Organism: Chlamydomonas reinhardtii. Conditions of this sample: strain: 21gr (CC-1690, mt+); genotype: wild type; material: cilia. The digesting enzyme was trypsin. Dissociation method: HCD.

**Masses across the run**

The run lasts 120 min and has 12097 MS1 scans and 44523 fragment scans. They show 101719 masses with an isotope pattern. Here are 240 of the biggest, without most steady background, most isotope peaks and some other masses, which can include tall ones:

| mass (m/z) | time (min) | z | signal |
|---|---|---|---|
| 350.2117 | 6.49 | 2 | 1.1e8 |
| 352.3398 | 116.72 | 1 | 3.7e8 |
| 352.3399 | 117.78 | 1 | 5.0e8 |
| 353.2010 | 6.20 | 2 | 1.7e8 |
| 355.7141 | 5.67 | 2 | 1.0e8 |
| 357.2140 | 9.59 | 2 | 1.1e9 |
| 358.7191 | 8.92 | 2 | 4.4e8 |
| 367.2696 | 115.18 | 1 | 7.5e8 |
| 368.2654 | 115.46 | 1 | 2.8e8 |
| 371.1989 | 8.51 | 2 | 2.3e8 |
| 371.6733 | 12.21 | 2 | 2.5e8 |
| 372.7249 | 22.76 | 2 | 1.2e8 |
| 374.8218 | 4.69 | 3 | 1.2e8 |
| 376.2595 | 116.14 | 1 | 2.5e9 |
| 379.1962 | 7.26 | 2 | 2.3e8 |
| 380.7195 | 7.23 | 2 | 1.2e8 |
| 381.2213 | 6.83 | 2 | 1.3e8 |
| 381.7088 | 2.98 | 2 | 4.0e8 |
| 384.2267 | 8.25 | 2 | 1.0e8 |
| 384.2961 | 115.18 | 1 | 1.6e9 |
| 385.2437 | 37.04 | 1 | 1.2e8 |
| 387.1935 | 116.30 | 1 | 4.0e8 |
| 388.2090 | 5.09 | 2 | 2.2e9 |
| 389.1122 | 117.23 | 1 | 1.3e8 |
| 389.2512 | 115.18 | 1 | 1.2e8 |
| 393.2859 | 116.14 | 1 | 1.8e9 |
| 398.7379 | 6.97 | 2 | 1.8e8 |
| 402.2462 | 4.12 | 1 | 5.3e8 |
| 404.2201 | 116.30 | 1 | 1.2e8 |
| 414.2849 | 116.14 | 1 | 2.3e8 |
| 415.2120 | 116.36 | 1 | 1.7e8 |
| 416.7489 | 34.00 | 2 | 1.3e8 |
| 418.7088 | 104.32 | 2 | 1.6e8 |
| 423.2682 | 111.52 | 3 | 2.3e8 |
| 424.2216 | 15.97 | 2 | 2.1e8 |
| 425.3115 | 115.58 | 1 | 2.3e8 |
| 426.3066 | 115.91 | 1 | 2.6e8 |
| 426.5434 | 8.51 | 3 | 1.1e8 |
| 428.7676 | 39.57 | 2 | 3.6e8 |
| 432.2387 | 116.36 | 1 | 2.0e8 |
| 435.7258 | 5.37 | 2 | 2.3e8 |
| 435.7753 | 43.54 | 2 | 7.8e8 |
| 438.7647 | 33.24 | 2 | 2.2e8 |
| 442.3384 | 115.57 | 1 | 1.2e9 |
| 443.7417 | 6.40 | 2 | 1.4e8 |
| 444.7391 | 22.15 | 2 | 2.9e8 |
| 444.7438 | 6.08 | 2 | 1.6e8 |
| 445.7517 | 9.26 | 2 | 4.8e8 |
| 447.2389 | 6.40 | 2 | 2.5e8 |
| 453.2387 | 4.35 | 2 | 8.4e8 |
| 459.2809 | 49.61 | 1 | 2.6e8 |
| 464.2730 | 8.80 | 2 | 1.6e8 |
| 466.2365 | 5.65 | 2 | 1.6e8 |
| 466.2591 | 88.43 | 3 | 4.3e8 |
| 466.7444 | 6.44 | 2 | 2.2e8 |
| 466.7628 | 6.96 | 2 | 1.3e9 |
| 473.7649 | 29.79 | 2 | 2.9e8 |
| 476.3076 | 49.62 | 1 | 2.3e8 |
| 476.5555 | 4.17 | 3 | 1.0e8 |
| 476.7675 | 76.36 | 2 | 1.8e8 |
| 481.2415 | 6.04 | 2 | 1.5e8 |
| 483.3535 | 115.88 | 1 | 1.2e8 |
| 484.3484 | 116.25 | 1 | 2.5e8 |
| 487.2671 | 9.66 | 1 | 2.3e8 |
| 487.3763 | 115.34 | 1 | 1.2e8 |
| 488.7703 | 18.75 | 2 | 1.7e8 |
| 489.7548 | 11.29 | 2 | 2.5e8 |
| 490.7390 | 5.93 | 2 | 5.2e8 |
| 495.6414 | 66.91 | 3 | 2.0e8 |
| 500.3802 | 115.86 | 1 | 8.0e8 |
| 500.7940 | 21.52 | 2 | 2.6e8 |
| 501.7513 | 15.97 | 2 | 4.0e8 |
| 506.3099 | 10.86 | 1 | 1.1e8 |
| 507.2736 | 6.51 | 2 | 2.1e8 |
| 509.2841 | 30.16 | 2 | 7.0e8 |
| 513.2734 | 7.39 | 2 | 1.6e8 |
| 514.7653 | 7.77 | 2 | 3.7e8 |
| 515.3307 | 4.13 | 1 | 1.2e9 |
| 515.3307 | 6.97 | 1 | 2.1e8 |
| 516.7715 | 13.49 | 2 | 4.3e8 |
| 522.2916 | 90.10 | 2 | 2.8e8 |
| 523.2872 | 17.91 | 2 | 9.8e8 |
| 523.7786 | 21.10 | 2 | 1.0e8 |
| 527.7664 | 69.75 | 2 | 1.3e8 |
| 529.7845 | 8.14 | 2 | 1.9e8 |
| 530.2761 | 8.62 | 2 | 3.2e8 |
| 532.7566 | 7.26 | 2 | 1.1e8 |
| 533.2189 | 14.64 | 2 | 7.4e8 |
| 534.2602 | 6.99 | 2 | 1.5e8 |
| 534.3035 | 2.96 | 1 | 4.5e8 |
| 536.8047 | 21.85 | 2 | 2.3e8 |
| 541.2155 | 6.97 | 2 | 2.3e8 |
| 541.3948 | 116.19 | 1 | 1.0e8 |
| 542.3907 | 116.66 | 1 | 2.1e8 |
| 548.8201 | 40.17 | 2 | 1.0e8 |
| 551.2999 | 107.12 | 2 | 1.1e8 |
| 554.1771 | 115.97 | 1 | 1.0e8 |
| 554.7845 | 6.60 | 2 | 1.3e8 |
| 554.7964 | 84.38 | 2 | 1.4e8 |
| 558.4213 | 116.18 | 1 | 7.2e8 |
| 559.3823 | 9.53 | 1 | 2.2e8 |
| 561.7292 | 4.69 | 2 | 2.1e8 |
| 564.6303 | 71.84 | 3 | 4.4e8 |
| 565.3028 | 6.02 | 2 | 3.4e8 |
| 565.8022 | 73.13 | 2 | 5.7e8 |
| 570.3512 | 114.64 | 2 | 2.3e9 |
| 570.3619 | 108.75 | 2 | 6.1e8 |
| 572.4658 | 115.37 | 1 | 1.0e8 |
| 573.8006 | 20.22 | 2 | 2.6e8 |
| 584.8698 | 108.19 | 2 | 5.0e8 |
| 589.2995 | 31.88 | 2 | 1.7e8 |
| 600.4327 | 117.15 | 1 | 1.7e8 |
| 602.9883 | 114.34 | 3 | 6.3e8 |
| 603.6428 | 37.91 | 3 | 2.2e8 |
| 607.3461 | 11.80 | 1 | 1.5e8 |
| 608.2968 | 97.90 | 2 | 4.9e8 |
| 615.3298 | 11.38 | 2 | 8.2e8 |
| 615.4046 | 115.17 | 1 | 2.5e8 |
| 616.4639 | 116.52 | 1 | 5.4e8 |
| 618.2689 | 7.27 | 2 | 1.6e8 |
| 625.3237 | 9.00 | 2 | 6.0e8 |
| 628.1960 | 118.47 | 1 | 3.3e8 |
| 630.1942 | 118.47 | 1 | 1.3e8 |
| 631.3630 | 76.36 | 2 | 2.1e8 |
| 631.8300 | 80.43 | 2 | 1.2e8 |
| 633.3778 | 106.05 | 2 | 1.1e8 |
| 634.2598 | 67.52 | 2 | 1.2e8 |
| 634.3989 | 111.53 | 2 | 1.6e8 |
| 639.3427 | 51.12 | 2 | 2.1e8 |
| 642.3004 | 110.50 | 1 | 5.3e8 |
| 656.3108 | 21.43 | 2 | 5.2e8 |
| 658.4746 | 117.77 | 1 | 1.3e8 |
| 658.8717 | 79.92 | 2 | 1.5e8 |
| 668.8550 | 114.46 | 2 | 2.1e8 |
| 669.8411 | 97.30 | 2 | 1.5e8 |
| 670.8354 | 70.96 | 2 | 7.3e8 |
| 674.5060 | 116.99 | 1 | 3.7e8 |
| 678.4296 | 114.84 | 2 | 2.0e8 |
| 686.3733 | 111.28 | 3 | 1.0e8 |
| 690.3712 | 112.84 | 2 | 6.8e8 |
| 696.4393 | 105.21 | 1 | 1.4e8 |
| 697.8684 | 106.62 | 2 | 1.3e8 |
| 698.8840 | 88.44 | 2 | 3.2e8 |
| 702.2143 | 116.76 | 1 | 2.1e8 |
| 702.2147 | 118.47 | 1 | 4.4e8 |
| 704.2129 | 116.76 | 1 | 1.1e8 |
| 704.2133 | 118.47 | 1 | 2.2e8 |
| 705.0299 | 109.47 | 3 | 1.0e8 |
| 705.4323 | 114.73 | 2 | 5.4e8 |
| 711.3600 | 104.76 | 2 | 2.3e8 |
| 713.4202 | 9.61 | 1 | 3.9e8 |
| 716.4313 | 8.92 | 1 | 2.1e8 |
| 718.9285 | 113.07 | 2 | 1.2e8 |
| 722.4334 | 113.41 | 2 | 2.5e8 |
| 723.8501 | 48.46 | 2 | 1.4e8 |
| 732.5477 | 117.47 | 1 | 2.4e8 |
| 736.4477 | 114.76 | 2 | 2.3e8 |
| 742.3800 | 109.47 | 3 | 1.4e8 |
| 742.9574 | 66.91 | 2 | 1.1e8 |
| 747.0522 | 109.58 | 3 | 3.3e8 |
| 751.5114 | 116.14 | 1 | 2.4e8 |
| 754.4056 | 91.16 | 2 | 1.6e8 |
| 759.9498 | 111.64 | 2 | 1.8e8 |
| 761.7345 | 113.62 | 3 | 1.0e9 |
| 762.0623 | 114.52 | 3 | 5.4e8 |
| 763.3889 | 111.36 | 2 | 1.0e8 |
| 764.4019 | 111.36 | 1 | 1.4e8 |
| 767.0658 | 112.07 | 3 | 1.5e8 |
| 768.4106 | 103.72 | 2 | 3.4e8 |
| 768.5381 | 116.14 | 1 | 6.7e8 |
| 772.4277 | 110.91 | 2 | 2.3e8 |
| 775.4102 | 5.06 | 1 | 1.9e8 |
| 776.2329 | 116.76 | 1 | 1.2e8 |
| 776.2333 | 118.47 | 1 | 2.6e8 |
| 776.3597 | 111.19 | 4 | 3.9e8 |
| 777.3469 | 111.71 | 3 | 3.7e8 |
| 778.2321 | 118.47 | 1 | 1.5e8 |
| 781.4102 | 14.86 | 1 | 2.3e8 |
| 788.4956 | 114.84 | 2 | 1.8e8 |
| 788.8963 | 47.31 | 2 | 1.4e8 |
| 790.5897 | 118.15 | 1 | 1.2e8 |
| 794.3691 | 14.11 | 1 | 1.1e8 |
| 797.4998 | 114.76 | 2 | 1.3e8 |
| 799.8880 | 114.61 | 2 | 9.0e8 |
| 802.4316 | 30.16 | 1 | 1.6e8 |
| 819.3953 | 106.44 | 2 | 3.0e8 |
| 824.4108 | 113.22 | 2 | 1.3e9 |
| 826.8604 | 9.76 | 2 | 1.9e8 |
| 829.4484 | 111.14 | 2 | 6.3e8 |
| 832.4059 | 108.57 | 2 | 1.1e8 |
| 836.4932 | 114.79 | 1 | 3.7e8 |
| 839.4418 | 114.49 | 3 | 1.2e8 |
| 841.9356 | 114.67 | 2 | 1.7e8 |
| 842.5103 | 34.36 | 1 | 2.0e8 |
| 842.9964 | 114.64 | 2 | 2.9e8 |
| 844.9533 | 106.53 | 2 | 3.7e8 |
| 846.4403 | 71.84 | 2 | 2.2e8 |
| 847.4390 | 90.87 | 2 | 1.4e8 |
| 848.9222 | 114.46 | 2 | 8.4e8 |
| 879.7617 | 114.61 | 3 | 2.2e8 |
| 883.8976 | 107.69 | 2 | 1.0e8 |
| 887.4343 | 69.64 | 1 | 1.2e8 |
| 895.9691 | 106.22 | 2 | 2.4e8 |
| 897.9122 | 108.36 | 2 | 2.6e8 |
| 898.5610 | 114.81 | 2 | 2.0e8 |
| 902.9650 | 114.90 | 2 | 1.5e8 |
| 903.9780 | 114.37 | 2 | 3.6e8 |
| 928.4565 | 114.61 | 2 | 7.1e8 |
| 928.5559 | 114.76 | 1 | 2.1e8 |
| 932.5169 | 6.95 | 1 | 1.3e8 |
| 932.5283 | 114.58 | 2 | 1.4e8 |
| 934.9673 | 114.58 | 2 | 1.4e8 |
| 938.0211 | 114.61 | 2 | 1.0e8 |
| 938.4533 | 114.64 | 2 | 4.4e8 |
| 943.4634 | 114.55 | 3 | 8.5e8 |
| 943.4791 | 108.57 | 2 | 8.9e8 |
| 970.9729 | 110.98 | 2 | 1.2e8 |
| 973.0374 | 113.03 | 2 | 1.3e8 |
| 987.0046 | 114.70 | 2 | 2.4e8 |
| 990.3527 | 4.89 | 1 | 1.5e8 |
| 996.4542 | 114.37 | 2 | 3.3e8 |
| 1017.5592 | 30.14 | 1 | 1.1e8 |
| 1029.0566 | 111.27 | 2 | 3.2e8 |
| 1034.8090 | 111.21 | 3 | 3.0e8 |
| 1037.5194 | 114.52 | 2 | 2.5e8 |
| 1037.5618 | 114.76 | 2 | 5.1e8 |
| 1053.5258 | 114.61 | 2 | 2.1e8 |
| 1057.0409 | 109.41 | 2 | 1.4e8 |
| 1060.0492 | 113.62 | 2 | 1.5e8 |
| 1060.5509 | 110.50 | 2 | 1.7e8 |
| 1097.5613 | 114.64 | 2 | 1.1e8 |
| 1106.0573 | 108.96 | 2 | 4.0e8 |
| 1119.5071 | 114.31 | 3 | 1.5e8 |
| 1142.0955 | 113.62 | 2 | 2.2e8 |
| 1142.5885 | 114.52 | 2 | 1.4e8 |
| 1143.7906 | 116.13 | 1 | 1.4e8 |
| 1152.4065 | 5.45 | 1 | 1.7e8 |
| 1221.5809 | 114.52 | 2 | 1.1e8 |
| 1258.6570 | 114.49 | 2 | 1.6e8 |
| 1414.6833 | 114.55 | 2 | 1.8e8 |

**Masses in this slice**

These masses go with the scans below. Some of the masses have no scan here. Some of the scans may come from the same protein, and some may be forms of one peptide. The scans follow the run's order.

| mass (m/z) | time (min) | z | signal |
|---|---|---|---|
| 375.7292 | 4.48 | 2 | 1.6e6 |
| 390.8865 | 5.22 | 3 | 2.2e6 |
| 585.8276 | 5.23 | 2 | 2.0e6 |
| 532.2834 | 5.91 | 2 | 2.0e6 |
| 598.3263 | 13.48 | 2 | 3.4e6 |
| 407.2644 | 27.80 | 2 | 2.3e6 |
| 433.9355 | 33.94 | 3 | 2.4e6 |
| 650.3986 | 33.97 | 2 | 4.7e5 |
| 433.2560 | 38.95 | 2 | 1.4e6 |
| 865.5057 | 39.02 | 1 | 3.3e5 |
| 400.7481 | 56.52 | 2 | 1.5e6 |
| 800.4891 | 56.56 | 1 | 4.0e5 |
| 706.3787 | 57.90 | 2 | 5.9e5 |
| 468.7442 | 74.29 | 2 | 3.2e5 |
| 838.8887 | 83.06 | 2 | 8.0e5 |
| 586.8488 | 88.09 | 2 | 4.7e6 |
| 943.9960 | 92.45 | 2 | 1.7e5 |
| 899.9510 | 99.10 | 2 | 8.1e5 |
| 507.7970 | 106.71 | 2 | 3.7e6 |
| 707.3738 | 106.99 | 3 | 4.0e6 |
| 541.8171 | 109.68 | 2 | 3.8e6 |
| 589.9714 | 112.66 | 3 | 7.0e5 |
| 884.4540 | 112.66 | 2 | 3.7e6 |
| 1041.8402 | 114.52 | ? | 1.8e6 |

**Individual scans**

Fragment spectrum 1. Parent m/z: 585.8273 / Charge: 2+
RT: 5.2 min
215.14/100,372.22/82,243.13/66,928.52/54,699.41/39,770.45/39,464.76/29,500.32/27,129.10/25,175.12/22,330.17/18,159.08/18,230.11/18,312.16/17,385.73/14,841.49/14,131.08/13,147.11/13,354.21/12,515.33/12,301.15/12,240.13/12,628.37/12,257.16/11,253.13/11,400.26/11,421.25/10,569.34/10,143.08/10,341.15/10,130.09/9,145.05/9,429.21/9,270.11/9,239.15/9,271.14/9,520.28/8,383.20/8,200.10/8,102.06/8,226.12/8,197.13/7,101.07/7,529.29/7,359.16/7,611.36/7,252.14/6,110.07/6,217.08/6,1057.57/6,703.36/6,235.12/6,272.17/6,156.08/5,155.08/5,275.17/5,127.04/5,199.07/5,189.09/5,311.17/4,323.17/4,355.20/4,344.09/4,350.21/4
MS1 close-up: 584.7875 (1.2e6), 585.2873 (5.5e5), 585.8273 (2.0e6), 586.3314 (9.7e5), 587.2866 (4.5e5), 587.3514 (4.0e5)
Suggested sequence: LESAAAQKPGAK
Est. probability: 99%
Could also be: none
Source protein: Kinesin-like protein FLA10 (FLA10, P46869)
Assignments: 147.11 = y1 | 275.17 = y3 | 372.22 = y4 | 500.32 = y5 | 628.37 = y6 | 699.41 = y7 | 350.21 = y7++ | 770.45 = y8 | 385.73 = y8++ | 841.49 = y9 | 421.25 = y9++ | 928.52 = y10 | 464.76 = y10++ | 1057.57 = y11 | 529.29 = y11++ | 243.13 = b2 | 330.17 = b3 | 129.10 = y1-H2O | 130.09 = y1-NH3 | 257.16 = y3-H2O | 354.21 = y4-H2O | 355.20 = y4-NH3 | 611.36 = y6-NH3 | 520.28 = y11-H2O++ | 312.16 = b3-H2O | 383.20 = b4-H2O | 215.14 = a2 | 131.08 = internal-SA-CO | 143.08 = internal-AA | 155.08 = internal-PG | 159.08 = internal-SA | 189.09 = internal-ES-CO | 199.07 = internal-ES-H2O | 200.10 = internal-AQ | 217.08 = internal-ES | 226.12 = internal-PGA | 230.11 = internal-SAA | 271.14 = internal-AAQ | 301.15 = internal-SAAA | 359.16 = internal-ESAA | 101.07 = imm(Q) | 102.06 = imm(E)

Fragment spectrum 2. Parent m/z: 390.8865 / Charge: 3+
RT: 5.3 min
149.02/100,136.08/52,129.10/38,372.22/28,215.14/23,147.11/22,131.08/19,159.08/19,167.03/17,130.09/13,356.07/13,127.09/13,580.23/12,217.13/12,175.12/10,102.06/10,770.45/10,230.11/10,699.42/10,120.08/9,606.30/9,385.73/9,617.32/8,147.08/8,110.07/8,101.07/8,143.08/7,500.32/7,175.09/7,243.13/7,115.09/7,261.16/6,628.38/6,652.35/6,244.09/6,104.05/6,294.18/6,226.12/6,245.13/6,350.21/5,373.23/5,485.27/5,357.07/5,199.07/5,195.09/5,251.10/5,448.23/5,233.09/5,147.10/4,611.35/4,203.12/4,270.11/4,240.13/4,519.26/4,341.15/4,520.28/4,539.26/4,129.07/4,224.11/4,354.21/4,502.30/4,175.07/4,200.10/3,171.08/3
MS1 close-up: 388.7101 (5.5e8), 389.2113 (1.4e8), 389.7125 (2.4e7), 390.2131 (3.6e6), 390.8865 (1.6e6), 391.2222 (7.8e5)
The same neutral mass as scan 1, in a different charge state and at about the same time. Shared peaks include that scan's y1, y4, y5, y6, y7, y7++, y8 and y8++.
Suggested sequence: LESAAAQKPGAK
Est. probability: 99%
Could also be: none
Source protein: Kinesin-like protein FLA10 (FLA10, P46869)
Assignments: 147.11 = y1 | 372.22 = y4 | 500.32 = y5 | 628.38 = y6 | 699.42 = y7 | 350.21 = y7++ | 770.45 = y8 | 385.73 = y8++ | 243.13 = b2 | 129.10 = y1-H2O | 130.09 = y1-NH3 | 354.21 = y4-H2O | 611.35 = y6-NH3 | 520.28 = y11-H2O++ | 215.14 = a2 | 226.12 = internal-PGA | 230.11 = internal-SAA | 101.07 = imm(Q) | 102.06 = imm(E)

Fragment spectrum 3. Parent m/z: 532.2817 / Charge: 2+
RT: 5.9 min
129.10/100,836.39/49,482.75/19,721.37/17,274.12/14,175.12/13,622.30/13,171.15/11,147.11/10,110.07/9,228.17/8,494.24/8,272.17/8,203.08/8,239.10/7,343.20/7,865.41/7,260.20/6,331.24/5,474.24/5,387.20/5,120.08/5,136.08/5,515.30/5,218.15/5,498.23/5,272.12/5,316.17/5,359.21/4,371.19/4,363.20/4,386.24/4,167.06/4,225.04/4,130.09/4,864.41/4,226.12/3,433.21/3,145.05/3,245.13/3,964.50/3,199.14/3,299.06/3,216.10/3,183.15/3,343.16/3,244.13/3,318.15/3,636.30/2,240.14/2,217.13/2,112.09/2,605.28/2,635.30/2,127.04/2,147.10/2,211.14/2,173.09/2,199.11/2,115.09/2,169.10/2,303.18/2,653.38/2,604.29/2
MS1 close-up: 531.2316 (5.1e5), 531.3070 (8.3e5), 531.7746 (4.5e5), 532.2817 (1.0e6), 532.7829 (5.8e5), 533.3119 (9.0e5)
Suggested sequence: VKDVQMTSR
Est. probability: 99%
Could also be: none
Source protein: Coiled-coil flagellar protein (MBO2, Q8S4W6)
Assignments: 175.12 = y1 | 363.20 = y3 | 494.24 = y4 | 622.30 = y5 | 721.37 = y6 | 836.39 = y7 | 964.50 = y8 | 482.75 = y8++ | 228.17 = b2 | 343.20 = b3 | 245.13 = y2-NH3 | 474.24 = y8-NH3++ | 211.14 = b2-NH3 | 343.16 = internal-DVQ | 112.09 = imm(R-NH3)

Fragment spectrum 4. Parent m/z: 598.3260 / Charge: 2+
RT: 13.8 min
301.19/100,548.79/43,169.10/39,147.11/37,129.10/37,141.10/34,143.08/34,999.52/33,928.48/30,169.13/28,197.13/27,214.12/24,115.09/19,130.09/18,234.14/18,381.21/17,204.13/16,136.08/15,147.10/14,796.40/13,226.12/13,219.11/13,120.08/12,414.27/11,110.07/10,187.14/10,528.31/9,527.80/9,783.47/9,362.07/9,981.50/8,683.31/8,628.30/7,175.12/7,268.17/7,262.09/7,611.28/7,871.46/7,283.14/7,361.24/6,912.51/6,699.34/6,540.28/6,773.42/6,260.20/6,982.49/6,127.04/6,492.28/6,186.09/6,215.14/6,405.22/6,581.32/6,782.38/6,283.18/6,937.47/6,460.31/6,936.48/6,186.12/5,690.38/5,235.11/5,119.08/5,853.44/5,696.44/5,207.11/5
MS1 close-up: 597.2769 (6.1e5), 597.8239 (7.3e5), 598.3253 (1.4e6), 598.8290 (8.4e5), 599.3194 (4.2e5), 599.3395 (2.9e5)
Suggested sequence: VPAGGSQANLPGK
Est. probability: 99%
Could also be: none
Source protein: Flagellar associated protein (CHLRE_02g077750v5, A0A2K3E094)
Assignments: 147.11 = y1 | 204.13 = y2 | 301.19 = y3 | 414.27 = y4 | 871.46 = y9 | 928.48 = y10 | 999.52 = y11 | 548.79 = y12++ | 197.13 = b2 | 268.17 = b3 | 782.38 = b9 | 129.10 = y1-H2O | 130.09 = y1-NH3 | 186.12 = y2-H2O | 283.18 = y3-H2O | 982.49 = y11-NH3 | 540.28 = y12-NH3++ | 169.13 = a2 | 141.10 = internal-PA-CO | 169.10 = internal-PA | 186.09 = internal-AN | 226.12 = internal-PAG | 283.14 = internal-PAGG

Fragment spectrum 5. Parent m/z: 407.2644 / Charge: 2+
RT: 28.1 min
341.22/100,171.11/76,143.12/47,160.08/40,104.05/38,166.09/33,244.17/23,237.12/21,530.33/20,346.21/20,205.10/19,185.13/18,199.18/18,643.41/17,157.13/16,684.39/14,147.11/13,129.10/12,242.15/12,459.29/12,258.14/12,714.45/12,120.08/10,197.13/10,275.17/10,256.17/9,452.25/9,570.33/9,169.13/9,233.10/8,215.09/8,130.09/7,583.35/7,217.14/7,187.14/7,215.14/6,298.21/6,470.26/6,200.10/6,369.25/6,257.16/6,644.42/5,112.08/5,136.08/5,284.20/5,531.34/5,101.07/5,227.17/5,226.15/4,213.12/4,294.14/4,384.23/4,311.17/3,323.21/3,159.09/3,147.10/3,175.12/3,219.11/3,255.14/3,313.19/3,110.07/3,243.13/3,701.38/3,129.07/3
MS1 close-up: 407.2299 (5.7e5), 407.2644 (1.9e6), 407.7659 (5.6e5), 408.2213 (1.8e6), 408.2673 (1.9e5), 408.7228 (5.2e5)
Suggested sequence: VALAIAQK
Est. probability: 99%
Could also be: none
Source protein: Coiled-coil flagellar protein (MBO2, Q8S4W6)
Assignments: 147.11 = y1 | 275.17 = y2 | 346.21 = y3 | 459.29 = y4 | 530.33 = y5 | 643.41 = y6 | 714.45 = y7 | 171.11 = b2 | 284.20 = b3 | 129.10 = y1-H2O | 130.09 = y1-NH3 | 257.16 = y2-H2O | 258.14 = y2-NH3 | 143.12 = a2 | 256.17 = internal-ALA | 298.21 = internal-LAI | 313.19 = internal-IAQ | 369.25 = internal-ALAI | 384.23 = internal-AIAQ | 101.07 = imm(Q)
Further peaks fit a co-eluting peptide: MTLEPPK, charge 2, m/z 408.22; its peaks: 233.10 = b2 | 244.17 = y2 | 341.22 = y3 | 470.26 = y4 | 583.35 = y5 | 684.39 = y6

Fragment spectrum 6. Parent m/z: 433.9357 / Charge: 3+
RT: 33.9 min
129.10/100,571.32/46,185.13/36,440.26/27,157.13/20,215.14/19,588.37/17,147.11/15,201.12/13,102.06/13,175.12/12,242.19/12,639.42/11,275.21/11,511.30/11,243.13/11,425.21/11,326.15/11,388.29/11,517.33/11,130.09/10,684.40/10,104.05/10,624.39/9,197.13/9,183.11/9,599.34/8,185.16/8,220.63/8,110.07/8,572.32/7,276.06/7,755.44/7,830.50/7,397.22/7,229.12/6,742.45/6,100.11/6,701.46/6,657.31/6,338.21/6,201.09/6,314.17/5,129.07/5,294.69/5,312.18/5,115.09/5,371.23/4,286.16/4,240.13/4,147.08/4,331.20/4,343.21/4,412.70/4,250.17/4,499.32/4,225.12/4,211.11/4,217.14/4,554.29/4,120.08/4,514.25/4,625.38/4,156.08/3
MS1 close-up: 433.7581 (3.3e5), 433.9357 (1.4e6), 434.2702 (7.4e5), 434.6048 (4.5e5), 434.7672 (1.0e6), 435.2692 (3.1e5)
Suggested sequence: IKEVELAELKK
Est. probability: 99%
Could also be: none
Source protein: Coiled-coil flagellar protein (MBO2, Q8S4W6)
Assignments: 147.11 = y1 | 275.21 = y2 | 388.29 = y3 | 517.33 = y4 | 588.37 = y5 | 294.69 = y5++ | 701.46 = y6 | 830.50 = y7 | 242.19 = b2 | 371.23 = b3 | 599.34 = b5 | 129.10 = y1-H2O | 130.09 = y1-NH3 | 499.32 = y4-H2O | 250.17 = y4-H2O++ | 102.06 = imm(E)

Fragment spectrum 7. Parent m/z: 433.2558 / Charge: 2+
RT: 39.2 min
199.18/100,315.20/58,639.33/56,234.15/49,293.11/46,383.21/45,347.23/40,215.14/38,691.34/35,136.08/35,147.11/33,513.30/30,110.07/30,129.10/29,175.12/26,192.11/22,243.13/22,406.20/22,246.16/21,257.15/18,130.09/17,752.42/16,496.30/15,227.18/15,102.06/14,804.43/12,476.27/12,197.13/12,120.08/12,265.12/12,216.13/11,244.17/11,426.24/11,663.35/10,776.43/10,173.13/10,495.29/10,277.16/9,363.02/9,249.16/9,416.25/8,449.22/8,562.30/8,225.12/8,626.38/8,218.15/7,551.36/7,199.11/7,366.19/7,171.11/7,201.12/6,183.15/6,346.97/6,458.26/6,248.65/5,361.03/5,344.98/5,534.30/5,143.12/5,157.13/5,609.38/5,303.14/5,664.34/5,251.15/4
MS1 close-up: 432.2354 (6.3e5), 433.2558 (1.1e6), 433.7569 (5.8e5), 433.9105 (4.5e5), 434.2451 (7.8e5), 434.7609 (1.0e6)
Suggested sequence: IIYELSK
Est. probability: 99%
Could also be: none
Source protein: Coiled-coil flagellar protein (MBO2, Q8S4W6)
Assignments: 147.11 = y1 | 234.15 = y2 | 347.23 = y3 | 476.27 = y4 | 639.33 = y5 | 752.42 = y6 | 227.18 = b2 | 129.10 = y1-H2O | 130.09 = y1-NH3 | 216.13 = y2-H2O | 458.26 = y4-H2O | 199.18 = a2 | 406.20 = internal-IYE | 102.06 = imm(E) | 136.08 = imm(Y)

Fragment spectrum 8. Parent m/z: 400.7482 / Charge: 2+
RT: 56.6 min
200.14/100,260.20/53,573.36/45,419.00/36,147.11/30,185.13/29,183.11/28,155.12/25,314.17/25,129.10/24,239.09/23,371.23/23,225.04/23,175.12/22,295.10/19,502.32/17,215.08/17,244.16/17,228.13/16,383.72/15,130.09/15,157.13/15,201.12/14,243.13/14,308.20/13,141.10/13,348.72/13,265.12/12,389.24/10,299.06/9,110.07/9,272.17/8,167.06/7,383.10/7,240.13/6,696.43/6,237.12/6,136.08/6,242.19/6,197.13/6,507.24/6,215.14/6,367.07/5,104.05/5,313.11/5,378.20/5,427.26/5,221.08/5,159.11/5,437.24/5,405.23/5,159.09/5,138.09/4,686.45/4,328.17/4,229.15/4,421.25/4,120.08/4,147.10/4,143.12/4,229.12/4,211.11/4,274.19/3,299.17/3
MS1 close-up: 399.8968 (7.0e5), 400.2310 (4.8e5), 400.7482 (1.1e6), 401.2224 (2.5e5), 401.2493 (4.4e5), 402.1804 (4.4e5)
Suggested sequence: NLALELK
Est. probability: 99%
Could also be: none
Source protein: Coiled-coil flagellar protein (MBO2, Q8S4W6)
Assignments: 147.11 = y1 | 260.20 = y2 | 389.24 = y3 | 502.32 = y4 | 573.36 = y5 | 686.45 = y6 | 228.13 = b2 | 299.17 = b3 | 129.10 = y1-H2O | 130.09 = y1-NH3 | 242.19 = y2-H2O | 371.23 = y3-H2O | 211.11 = b2-NH3 | 200.14 = a2 | 314.17 = internal-ALE | 427.26 = internal-LALE

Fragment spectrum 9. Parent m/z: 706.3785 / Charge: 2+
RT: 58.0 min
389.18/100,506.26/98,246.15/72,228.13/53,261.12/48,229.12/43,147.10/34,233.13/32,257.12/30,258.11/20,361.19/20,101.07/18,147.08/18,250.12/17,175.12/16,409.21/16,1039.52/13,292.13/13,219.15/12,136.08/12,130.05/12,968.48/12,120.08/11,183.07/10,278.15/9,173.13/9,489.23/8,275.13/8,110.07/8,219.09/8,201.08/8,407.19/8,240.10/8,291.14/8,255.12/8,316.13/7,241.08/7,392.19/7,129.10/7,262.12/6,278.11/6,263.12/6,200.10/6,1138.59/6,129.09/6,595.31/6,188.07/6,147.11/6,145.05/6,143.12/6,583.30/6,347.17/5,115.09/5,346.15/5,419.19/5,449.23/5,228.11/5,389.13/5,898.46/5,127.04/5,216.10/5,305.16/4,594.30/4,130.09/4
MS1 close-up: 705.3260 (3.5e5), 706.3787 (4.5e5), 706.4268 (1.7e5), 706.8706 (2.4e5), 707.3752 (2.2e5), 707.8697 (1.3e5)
Suggested sequence: unidentified

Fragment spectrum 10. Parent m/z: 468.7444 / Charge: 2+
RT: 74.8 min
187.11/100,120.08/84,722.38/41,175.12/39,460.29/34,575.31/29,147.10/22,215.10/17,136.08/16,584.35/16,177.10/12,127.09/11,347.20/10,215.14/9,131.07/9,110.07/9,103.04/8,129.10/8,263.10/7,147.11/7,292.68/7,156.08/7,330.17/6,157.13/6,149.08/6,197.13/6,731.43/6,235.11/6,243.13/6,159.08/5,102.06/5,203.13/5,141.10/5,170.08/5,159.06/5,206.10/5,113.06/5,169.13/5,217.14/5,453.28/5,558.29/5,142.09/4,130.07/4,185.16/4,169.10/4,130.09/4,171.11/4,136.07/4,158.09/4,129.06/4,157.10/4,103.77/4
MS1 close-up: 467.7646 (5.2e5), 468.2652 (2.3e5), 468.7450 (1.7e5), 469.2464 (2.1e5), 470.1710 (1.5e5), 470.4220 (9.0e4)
Suggested sequence: DVFDITAR
Est. probability: 99%
Could also be: none
Source protein: Kinesin-like protein FLA10 (FLA10, P46869)
Assignments: 175.12 = y1 | 347.20 = y3 | 460.29 = y4 | 575.31 = y5 | 722.38 = y6 | 215.10 = b2 | 158.09 = y1-NH3 | 330.17 = y3-NH3 | 558.29 = y5-NH3 | 187.11 = a2 | 197.13 = internal-IT-H2O | 215.14 = internal-IT | 235.11 = internal-FD-CO | 263.10 = internal-FD | 120.08 = imm(F)

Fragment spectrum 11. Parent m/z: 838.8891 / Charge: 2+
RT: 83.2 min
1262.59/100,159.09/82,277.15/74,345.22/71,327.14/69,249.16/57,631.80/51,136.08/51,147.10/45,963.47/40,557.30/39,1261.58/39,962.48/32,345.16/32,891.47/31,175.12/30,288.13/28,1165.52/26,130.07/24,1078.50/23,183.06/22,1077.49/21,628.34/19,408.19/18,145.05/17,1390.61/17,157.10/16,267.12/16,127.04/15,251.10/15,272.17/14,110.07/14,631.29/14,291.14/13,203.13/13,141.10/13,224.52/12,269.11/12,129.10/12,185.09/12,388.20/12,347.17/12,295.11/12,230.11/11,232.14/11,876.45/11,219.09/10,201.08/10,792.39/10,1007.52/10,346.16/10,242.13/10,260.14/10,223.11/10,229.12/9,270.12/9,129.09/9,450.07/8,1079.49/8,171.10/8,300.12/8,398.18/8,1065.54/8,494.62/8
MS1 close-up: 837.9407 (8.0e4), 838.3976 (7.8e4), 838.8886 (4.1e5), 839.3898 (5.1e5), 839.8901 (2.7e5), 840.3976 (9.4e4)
Suggested sequence: WTGAPSN[+0.9840]GNYAPDLGR
Est. probability: 70%
Could also be: WTGAPSNGN[+0.9840]YAPDLGR - 15%
Too few site-determining ions to place the modification firmly.
Source protein: Flagellar associated protein (CHLRE_02g077750v5, A0A2K3E094)
Assignments for the leading candidate: 175.12 = y1 | 232.14 = y2 | 345.22 = y3 | 557.30 = y5 | 628.34 = y6 | 962.48 = y9 | 1077.49 = y10 | 1261.58 = y12 | 631.29 = y12++ | 288.13 = b2 | 345.16 = b3 | 270.12 = b2-H2O | 327.14 = b3-H2O | 398.18 = b4-H2O | 260.14 = a2 | 230.11 = internal-TGA | 300.12 = internal-PSN[+0.9840] | 136.08 = imm(Y) | 159.09 = imm(W) | 1078.50 = y10 iso1

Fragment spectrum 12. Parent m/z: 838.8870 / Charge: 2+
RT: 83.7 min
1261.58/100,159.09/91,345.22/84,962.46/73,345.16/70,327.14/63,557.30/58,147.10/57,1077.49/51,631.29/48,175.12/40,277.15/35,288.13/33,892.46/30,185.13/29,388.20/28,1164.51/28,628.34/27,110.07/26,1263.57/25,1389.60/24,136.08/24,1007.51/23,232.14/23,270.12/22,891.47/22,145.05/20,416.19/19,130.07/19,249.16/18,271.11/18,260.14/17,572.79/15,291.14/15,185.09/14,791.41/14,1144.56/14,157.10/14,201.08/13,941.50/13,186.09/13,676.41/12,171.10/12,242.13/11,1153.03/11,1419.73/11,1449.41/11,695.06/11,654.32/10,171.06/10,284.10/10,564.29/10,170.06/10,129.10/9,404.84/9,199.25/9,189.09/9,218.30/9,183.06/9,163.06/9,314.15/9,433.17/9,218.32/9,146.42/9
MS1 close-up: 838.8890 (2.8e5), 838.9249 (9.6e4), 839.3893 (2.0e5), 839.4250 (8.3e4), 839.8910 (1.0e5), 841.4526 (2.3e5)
Suggested sequence: WTGAPSN[+0.9840]GNYAPDLGR
Est. probability: 99%
Could also be: none
Source protein: Flagellar associated protein (CHLRE_02g077750v5, A0A2K3E094)
Assignments: 175.12 = y1 | 232.14 = y2 | 345.22 = y3 | 557.30 = y5 | 628.34 = y6 | 791.41 = y7 | 962.46 = y9 | 1077.49 = y10 | 1261.58 = y12 | 631.29 = y12++ | 288.13 = b2 | 345.16 = b3 | 416.19 = b4 | 270.12 = b2-H2O | 327.14 = b3-H2O | 260.14 = a2 | 388.20 = a4 | 157.10 = internal-PS-CO | 185.09 = internal-PS | 136.08 = imm(Y) | 159.09 = imm(W)

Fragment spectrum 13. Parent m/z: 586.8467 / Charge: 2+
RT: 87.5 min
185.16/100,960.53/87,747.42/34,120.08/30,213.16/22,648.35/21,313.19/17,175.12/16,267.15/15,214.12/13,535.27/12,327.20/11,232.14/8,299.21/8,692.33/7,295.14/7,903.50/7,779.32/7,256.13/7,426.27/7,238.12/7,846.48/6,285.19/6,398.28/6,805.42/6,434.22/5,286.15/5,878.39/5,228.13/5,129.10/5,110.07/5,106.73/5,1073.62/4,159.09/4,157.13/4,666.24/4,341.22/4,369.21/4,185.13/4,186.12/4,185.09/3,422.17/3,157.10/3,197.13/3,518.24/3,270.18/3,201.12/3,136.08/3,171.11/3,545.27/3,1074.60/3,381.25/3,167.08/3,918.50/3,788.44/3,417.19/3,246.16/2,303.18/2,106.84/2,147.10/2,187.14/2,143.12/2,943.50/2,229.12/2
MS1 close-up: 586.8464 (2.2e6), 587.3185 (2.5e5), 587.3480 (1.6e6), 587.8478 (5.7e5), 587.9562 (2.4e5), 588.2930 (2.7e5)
Suggested sequence: VIGGVVITMQR
Est. probability: 90%
Could also be: none
Source protein: Uncharacterized protein (CHLRE_02g077850v5, A0A2K3E0A7)
Assignments: 175.12 = y1 | 303.18 = y2 | 434.22 = y3 | 535.27 = y4 | 648.35 = y5 | 747.42 = y6 | 846.48 = y7 | 903.50 = y8 | 960.53 = y9 | 1073.62 = y10 | 213.16 = b2 | 270.18 = b3 | 327.20 = b4 | 426.27 = b5 | 286.15 = y2-NH3 | 417.19 = y3-NH3 | 518.24 = y4-NH3 | 943.50 = y9-NH3 | 185.16 = a2 | 299.21 = a4 | 398.28 = a5 | 129.10 = internal-GV-CO | 143.12 = internal-IG-CO | 157.10 = internal-GV | 171.11 = internal-IG | 214.12 = internal-GGV | 228.13 = internal-IGG | 313.19 = internal-GGVV

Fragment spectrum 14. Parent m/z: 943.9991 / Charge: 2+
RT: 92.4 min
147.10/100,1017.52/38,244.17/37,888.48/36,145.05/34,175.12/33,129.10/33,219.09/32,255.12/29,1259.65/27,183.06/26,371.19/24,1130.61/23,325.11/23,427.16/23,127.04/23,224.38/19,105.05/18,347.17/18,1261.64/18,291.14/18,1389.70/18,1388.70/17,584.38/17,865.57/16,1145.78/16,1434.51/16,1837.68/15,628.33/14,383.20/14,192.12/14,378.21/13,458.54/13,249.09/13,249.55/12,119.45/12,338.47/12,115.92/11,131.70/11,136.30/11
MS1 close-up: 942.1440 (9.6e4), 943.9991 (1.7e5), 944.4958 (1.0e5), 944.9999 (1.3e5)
Suggested sequence: LGAEKEELEGAVSLASQR
Est. probability: 90%
Could also be: none
Source protein: Coiled-coil flagellar protein (MBO2, Q8S4W6)
Assignments: 175.12 = y1 | 888.48 = y9 | 1017.52 = y10 | 1130.61 = y11 | 1259.65 = y12 | 1388.70 = y13 | 371.19 = b4 | 628.33 = b6 | 1389.70 = y13 iso1

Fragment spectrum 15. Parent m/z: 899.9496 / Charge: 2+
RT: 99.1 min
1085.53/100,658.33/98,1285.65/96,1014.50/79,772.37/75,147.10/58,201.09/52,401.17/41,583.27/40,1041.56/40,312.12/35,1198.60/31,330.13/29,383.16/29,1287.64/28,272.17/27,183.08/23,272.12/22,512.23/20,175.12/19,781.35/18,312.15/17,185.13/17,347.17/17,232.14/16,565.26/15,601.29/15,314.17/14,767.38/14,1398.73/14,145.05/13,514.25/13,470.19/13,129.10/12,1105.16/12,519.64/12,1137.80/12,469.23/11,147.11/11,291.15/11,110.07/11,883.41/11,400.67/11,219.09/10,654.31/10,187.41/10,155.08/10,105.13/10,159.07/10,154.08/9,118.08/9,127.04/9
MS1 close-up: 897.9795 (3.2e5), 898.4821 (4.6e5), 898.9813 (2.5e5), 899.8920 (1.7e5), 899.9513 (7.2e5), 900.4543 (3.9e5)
Suggested sequence: EAEALSLALENPSNQGR
Est. probability: 99%
Could also be: none
Source protein: Coiled-coil flagellar protein (MBO2, Q8S4W6)
Assignments: 175.12 = y1 | 232.14 = y2 | 658.33 = y6 | 772.37 = y7 | 1014.50 = y9 | 1085.53 = y10 | 1285.65 = y12 | 1398.73 = y13 | 201.09 = b2 | 330.13 = b3 | 401.17 = b4 | 514.25 = b5 | 601.29 = b6 | 183.08 = b2-H2O | 312.12 = b3-H2O | 383.16 = b4-H2O | 583.27 = b6-H2O | 185.13 = internal-AL | 272.12 = internal-AEA | 314.17 = internal-EAL

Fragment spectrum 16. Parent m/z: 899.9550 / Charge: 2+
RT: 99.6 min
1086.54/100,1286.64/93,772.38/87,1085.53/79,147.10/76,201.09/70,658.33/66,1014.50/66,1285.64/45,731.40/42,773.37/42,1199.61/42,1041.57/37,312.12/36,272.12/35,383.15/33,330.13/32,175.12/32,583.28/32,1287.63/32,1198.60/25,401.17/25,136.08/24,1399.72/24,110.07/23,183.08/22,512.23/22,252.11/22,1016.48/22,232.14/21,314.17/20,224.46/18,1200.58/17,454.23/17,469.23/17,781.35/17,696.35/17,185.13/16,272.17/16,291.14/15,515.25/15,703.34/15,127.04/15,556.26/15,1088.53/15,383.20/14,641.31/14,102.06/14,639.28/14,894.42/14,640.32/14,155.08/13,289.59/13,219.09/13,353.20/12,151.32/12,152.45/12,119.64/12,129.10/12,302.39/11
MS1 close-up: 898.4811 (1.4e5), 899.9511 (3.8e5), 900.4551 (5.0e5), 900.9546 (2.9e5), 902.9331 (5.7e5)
The same precursor as scan 15. Recurring here: that scan's b4, y1, y2, y6, y7, y9, y10 and y12.
Suggested sequence: EAEALSLALENPSNQGR
Est. probability: 99%
Could also be: none
Source protein: Coiled-coil flagellar protein (MBO2, Q8S4W6)
Assignments: 175.12 = y1 | 232.14 = y2 | 658.33 = y6 | 772.38 = y7 | 1014.50 = y9 | 1085.53 = y10 | 1198.60 = y11 | 1285.64 = y12 | 201.09 = b2 | 330.13 = b3 | 401.17 = b4 | 640.32 = y6-H2O | 641.31 = y6-NH3 | 183.08 = b2-H2O | 312.12 = b3-H2O | 383.15 = b4-H2O | 583.28 = b6-H2O | 696.35 = b7-H2O | 102.06 = a1 | 185.13 = internal-AL | 272.12 = internal-AEA | 314.17 = internal-EAL | 454.23 = internal-LENP | 1086.54 = y10 iso1

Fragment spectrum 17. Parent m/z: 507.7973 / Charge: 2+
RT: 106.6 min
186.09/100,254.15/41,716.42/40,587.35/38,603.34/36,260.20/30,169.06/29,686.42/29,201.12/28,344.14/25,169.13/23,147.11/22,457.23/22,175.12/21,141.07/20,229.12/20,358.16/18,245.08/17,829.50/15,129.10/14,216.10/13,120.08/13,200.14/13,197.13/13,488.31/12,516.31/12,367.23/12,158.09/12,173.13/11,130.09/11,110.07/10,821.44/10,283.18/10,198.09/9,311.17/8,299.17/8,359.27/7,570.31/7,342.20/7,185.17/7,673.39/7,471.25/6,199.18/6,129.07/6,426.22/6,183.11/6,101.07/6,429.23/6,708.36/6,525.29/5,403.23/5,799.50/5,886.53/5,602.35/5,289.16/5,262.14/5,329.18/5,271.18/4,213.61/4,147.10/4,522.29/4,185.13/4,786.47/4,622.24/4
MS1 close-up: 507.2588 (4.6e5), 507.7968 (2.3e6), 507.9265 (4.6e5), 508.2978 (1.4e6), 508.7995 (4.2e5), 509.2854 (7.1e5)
Suggested sequence: ANILDEVIK
Est. probability: 99%
Could also be: none
Source protein: Coiled-coil flagellar protein (MBO2, Q8S4W6)
Assignments: 147.11 = y1 | 260.20 = y2 | 359.27 = y3 | 488.31 = y4 | 603.34 = y5 | 716.42 = y6 | 829.50 = y7 | 186.09 = b2 | 299.17 = b3 | 129.10 = y1-H2O | 130.09 = y1-NH3 | 169.06 = b2-NH3 | 158.09 = a2 | 271.18 = a3 | 342.20 = internal-ILD | 344.14 = internal-DEV | 358.16 = internal-LDE | 457.23 = internal-LDEV | 471.25 = internal-ILDE
Further peaks fit a co-eluting peptide: GASLVALIDR, charge 2, m/z 507.80; its peaks: 129.07 = b2 | 175.12 = y1 | 216.10 = b3 | 329.18 = b4 | 403.23 = y3 | 516.31 = y4 | 587.35 = y5 | 686.42 = y6 | 799.50 = y7 | 886.53 = y8

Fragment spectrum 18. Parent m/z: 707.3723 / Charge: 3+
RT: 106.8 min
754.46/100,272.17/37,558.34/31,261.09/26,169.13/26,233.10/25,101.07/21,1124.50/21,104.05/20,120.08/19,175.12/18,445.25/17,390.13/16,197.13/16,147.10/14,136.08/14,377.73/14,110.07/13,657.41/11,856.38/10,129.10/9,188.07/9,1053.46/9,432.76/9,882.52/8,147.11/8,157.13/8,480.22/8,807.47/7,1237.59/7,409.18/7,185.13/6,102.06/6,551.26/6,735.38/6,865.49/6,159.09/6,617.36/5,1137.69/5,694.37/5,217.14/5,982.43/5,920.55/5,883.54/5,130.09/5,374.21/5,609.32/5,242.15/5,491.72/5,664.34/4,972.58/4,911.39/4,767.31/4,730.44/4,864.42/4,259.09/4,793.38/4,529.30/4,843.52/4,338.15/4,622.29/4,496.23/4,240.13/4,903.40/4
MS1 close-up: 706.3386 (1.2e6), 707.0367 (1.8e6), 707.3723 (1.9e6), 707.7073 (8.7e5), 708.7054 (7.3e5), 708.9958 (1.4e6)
Suggested sequence: MEELAAEHAAALQPVIAQAR via the M+1 peak
Est. probability: 99%
Could also be: none
Source protein: Coiled-coil flagellar protein (MBO2, Q8S4W6)
Assignments: 175.12 = y1 | 374.21 = y3 | 445.25 = y4 | 558.34 = y5 | 657.41 = y6 | 754.46 = y7 | 377.73 = y7++ | 882.52 = y8 | 1137.69 = y11 | 865.49 = y17++ | 261.09 = b2 | 390.13 = b3 | 911.39 = b8 | 982.43 = b9 | 491.72 = b9++ | 1053.46 = b10 | 1124.50 = b11 | 1237.59 = b12 | 233.10 = a2 | 157.13 = internal-LA-CO | 169.13 = internal-PV-CO | 185.13 = internal-LA | 197.13 = internal-PV | 242.15 = internal-LQ | 259.09 = internal-EE | 338.15 = internal-AEH | 409.18 = internal-AAEH | 101.07 = imm(Q) | 102.06 = imm(E) | 104.05 = imm(M) | 110.07 = imm(H)

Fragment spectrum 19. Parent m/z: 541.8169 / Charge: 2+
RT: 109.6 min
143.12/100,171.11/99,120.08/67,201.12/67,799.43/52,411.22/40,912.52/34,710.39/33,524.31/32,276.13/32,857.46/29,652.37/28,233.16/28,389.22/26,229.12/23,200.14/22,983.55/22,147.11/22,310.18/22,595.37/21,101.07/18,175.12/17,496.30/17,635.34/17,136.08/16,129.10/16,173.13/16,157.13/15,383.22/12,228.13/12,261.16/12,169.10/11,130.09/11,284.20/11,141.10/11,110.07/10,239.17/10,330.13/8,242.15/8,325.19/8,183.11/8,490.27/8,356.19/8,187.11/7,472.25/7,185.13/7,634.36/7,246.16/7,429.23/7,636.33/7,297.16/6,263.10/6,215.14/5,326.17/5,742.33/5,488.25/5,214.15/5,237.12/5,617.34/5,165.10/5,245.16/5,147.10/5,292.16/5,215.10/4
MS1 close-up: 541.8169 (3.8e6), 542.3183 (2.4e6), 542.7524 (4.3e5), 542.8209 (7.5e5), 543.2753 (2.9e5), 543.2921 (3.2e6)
Suggested sequence: VALFQLTYK
Est. probability: 99%
Could also be: none
Source protein: Coiled-coil flagellar protein (MBO2, Q8S4W6)
Assignments: 147.11 = y1 | 310.18 = y2 | 411.22 = y3 | 524.31 = y4 | 652.37 = y5 | 799.43 = y6 | 912.52 = y7 | 983.55 = y8 | 171.11 = b2 | 284.20 = b3 | 129.10 = y1-H2O | 130.09 = y1-NH3 | 292.16 = y2-H2O | 634.36 = y5-H2O | 635.34 = y5-NH3 | 143.12 = a2 | 157.13 = internal-AL-CO | 185.13 = internal-AL | 214.15 = internal-QL-CO | 215.14 = internal-LT | 233.16 = internal-LF-CO | 242.15 = internal-QL | 261.16 = internal-LF | 276.13 = internal-FQ | 389.22 = internal-LFQ | 490.27 = internal-FQLT | 101.07 = imm(Q) | 120.08 = imm(F) | 136.08 = imm(Y)

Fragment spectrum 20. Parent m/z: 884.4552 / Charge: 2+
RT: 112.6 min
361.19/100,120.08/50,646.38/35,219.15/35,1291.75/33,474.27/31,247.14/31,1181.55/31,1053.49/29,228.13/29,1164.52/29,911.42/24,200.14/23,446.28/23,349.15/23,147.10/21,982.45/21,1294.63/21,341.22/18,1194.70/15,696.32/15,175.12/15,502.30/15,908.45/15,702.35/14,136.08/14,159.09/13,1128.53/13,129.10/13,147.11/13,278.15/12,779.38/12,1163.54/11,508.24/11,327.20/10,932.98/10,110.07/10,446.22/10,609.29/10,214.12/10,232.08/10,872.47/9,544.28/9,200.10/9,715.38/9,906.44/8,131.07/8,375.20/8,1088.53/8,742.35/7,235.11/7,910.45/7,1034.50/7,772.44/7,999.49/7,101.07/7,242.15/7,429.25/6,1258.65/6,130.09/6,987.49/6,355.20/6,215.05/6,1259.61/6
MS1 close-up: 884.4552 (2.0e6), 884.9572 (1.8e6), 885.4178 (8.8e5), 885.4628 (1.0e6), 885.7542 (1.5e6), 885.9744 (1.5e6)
Suggested sequence: FVNLIQAASQSTTEMK
Est. probability: 99%
Could also be: none
Source protein: Coiled-coil flagellar protein (MBO2, Q8S4W6)
Assignments: 147.11 = y1 | 278.15 = y2 | 508.24 = y4 | 609.29 = y5 | 696.32 = y6 | 911.42 = y8 | 982.45 = y9 | 1053.49 = y10 | 1181.55 = y11 | 1294.63 = y12 | 247.14 = b2 | 361.19 = b3 | 474.27 = b4 | 129.10 = y1-H2O | 130.09 = y1-NH3 | 1163.54 = y11-H2O | 1164.52 = y11-NH3 | 219.15 = a2 | 446.28 = a4 | 200.10 = internal-QA | 200.14 = internal-NL-CO | 214.12 = internal-VN | 228.13 = internal-NL | 242.15 = internal-IQ | 327.20 = internal-VNL | 341.22 = internal-NLI | 101.07 = imm(Q) | 120.08 = imm(F)

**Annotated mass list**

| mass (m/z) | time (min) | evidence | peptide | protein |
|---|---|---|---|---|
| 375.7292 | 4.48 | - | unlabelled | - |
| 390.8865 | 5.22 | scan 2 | LESAAAQKPGAK | FLA10 |
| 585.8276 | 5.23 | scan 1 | LESAAAQKPGAK | FLA10 |
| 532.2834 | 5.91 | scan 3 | VKDVQMTSR | MBO2 |
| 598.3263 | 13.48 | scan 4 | VPAGGSQANLPGK | Flagellar associated protein (A0A2K3E094) |
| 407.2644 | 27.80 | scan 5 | VALAIAQK | MBO2 |
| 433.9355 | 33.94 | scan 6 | IKEVELAELKK | MBO2 |
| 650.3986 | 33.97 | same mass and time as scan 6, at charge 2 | IKEVELAELKK | MBO2 |
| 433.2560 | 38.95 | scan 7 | IIYELSK | MBO2 |
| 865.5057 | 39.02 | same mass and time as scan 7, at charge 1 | IIYELSK | MBO2 |
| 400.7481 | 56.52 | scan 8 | NLALELK | MBO2 |
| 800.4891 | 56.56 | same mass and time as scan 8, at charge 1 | NLALELK | MBO2 |
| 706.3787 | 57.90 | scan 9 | unlabelled | - |
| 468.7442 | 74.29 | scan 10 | DVFDITAR | FLA10 |
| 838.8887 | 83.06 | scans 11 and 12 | WTGAPSN[+0.9840]GNYAPDLGR | Flagellar associated protein (A0A2K3E094) |
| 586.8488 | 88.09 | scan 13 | VIGGVVITMQR | Uncharacterized protein (A0A2K3E0A7) |
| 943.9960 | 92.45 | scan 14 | LGAEKEELEGAVSLASQR | MBO2 |
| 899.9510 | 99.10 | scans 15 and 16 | EAEALSLALENPSNQGR | MBO2 |
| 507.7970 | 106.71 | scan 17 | ANILDEVIK | MBO2 |
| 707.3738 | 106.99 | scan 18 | MEELAAEHAAALQPVIAQAR via the M+1 peak | MBO2 |
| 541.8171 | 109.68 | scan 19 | VALFQLTYK | MBO2 |
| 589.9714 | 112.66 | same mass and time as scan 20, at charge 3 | FVNLIQAASQSTTEMK | MBO2 |
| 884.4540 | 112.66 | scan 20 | FVNLIQAASQSTTEMK | MBO2 |
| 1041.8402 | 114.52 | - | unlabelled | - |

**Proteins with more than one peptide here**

- Scans 1, 2 and 10: 2 peptides of Kinesin-like protein FLA10 (FLA10, P46869). These scans cover residues 72-79 and 231-242 of its 786 residues.
- Scans 3, 5, 6, 7, 8, 14, 15, 16, 17, 18, 19 and 20: 11 peptides of Coiled-coil flagellar protein (MBO2, Q8S4W6). These scans cover residues 19-25, 130-149, 308-314, 401-409, 442-449, 453-472, 498-513, 628-636, 693-709 and 807-824 of its 920 residues.
- Scans 4, 11 and 12: 2 peptides of Flagellar associated protein (CHLRE_02g077750v5, A0A2K3E094). These scans cover residues 661-676 and 707-719 of its 773 residues.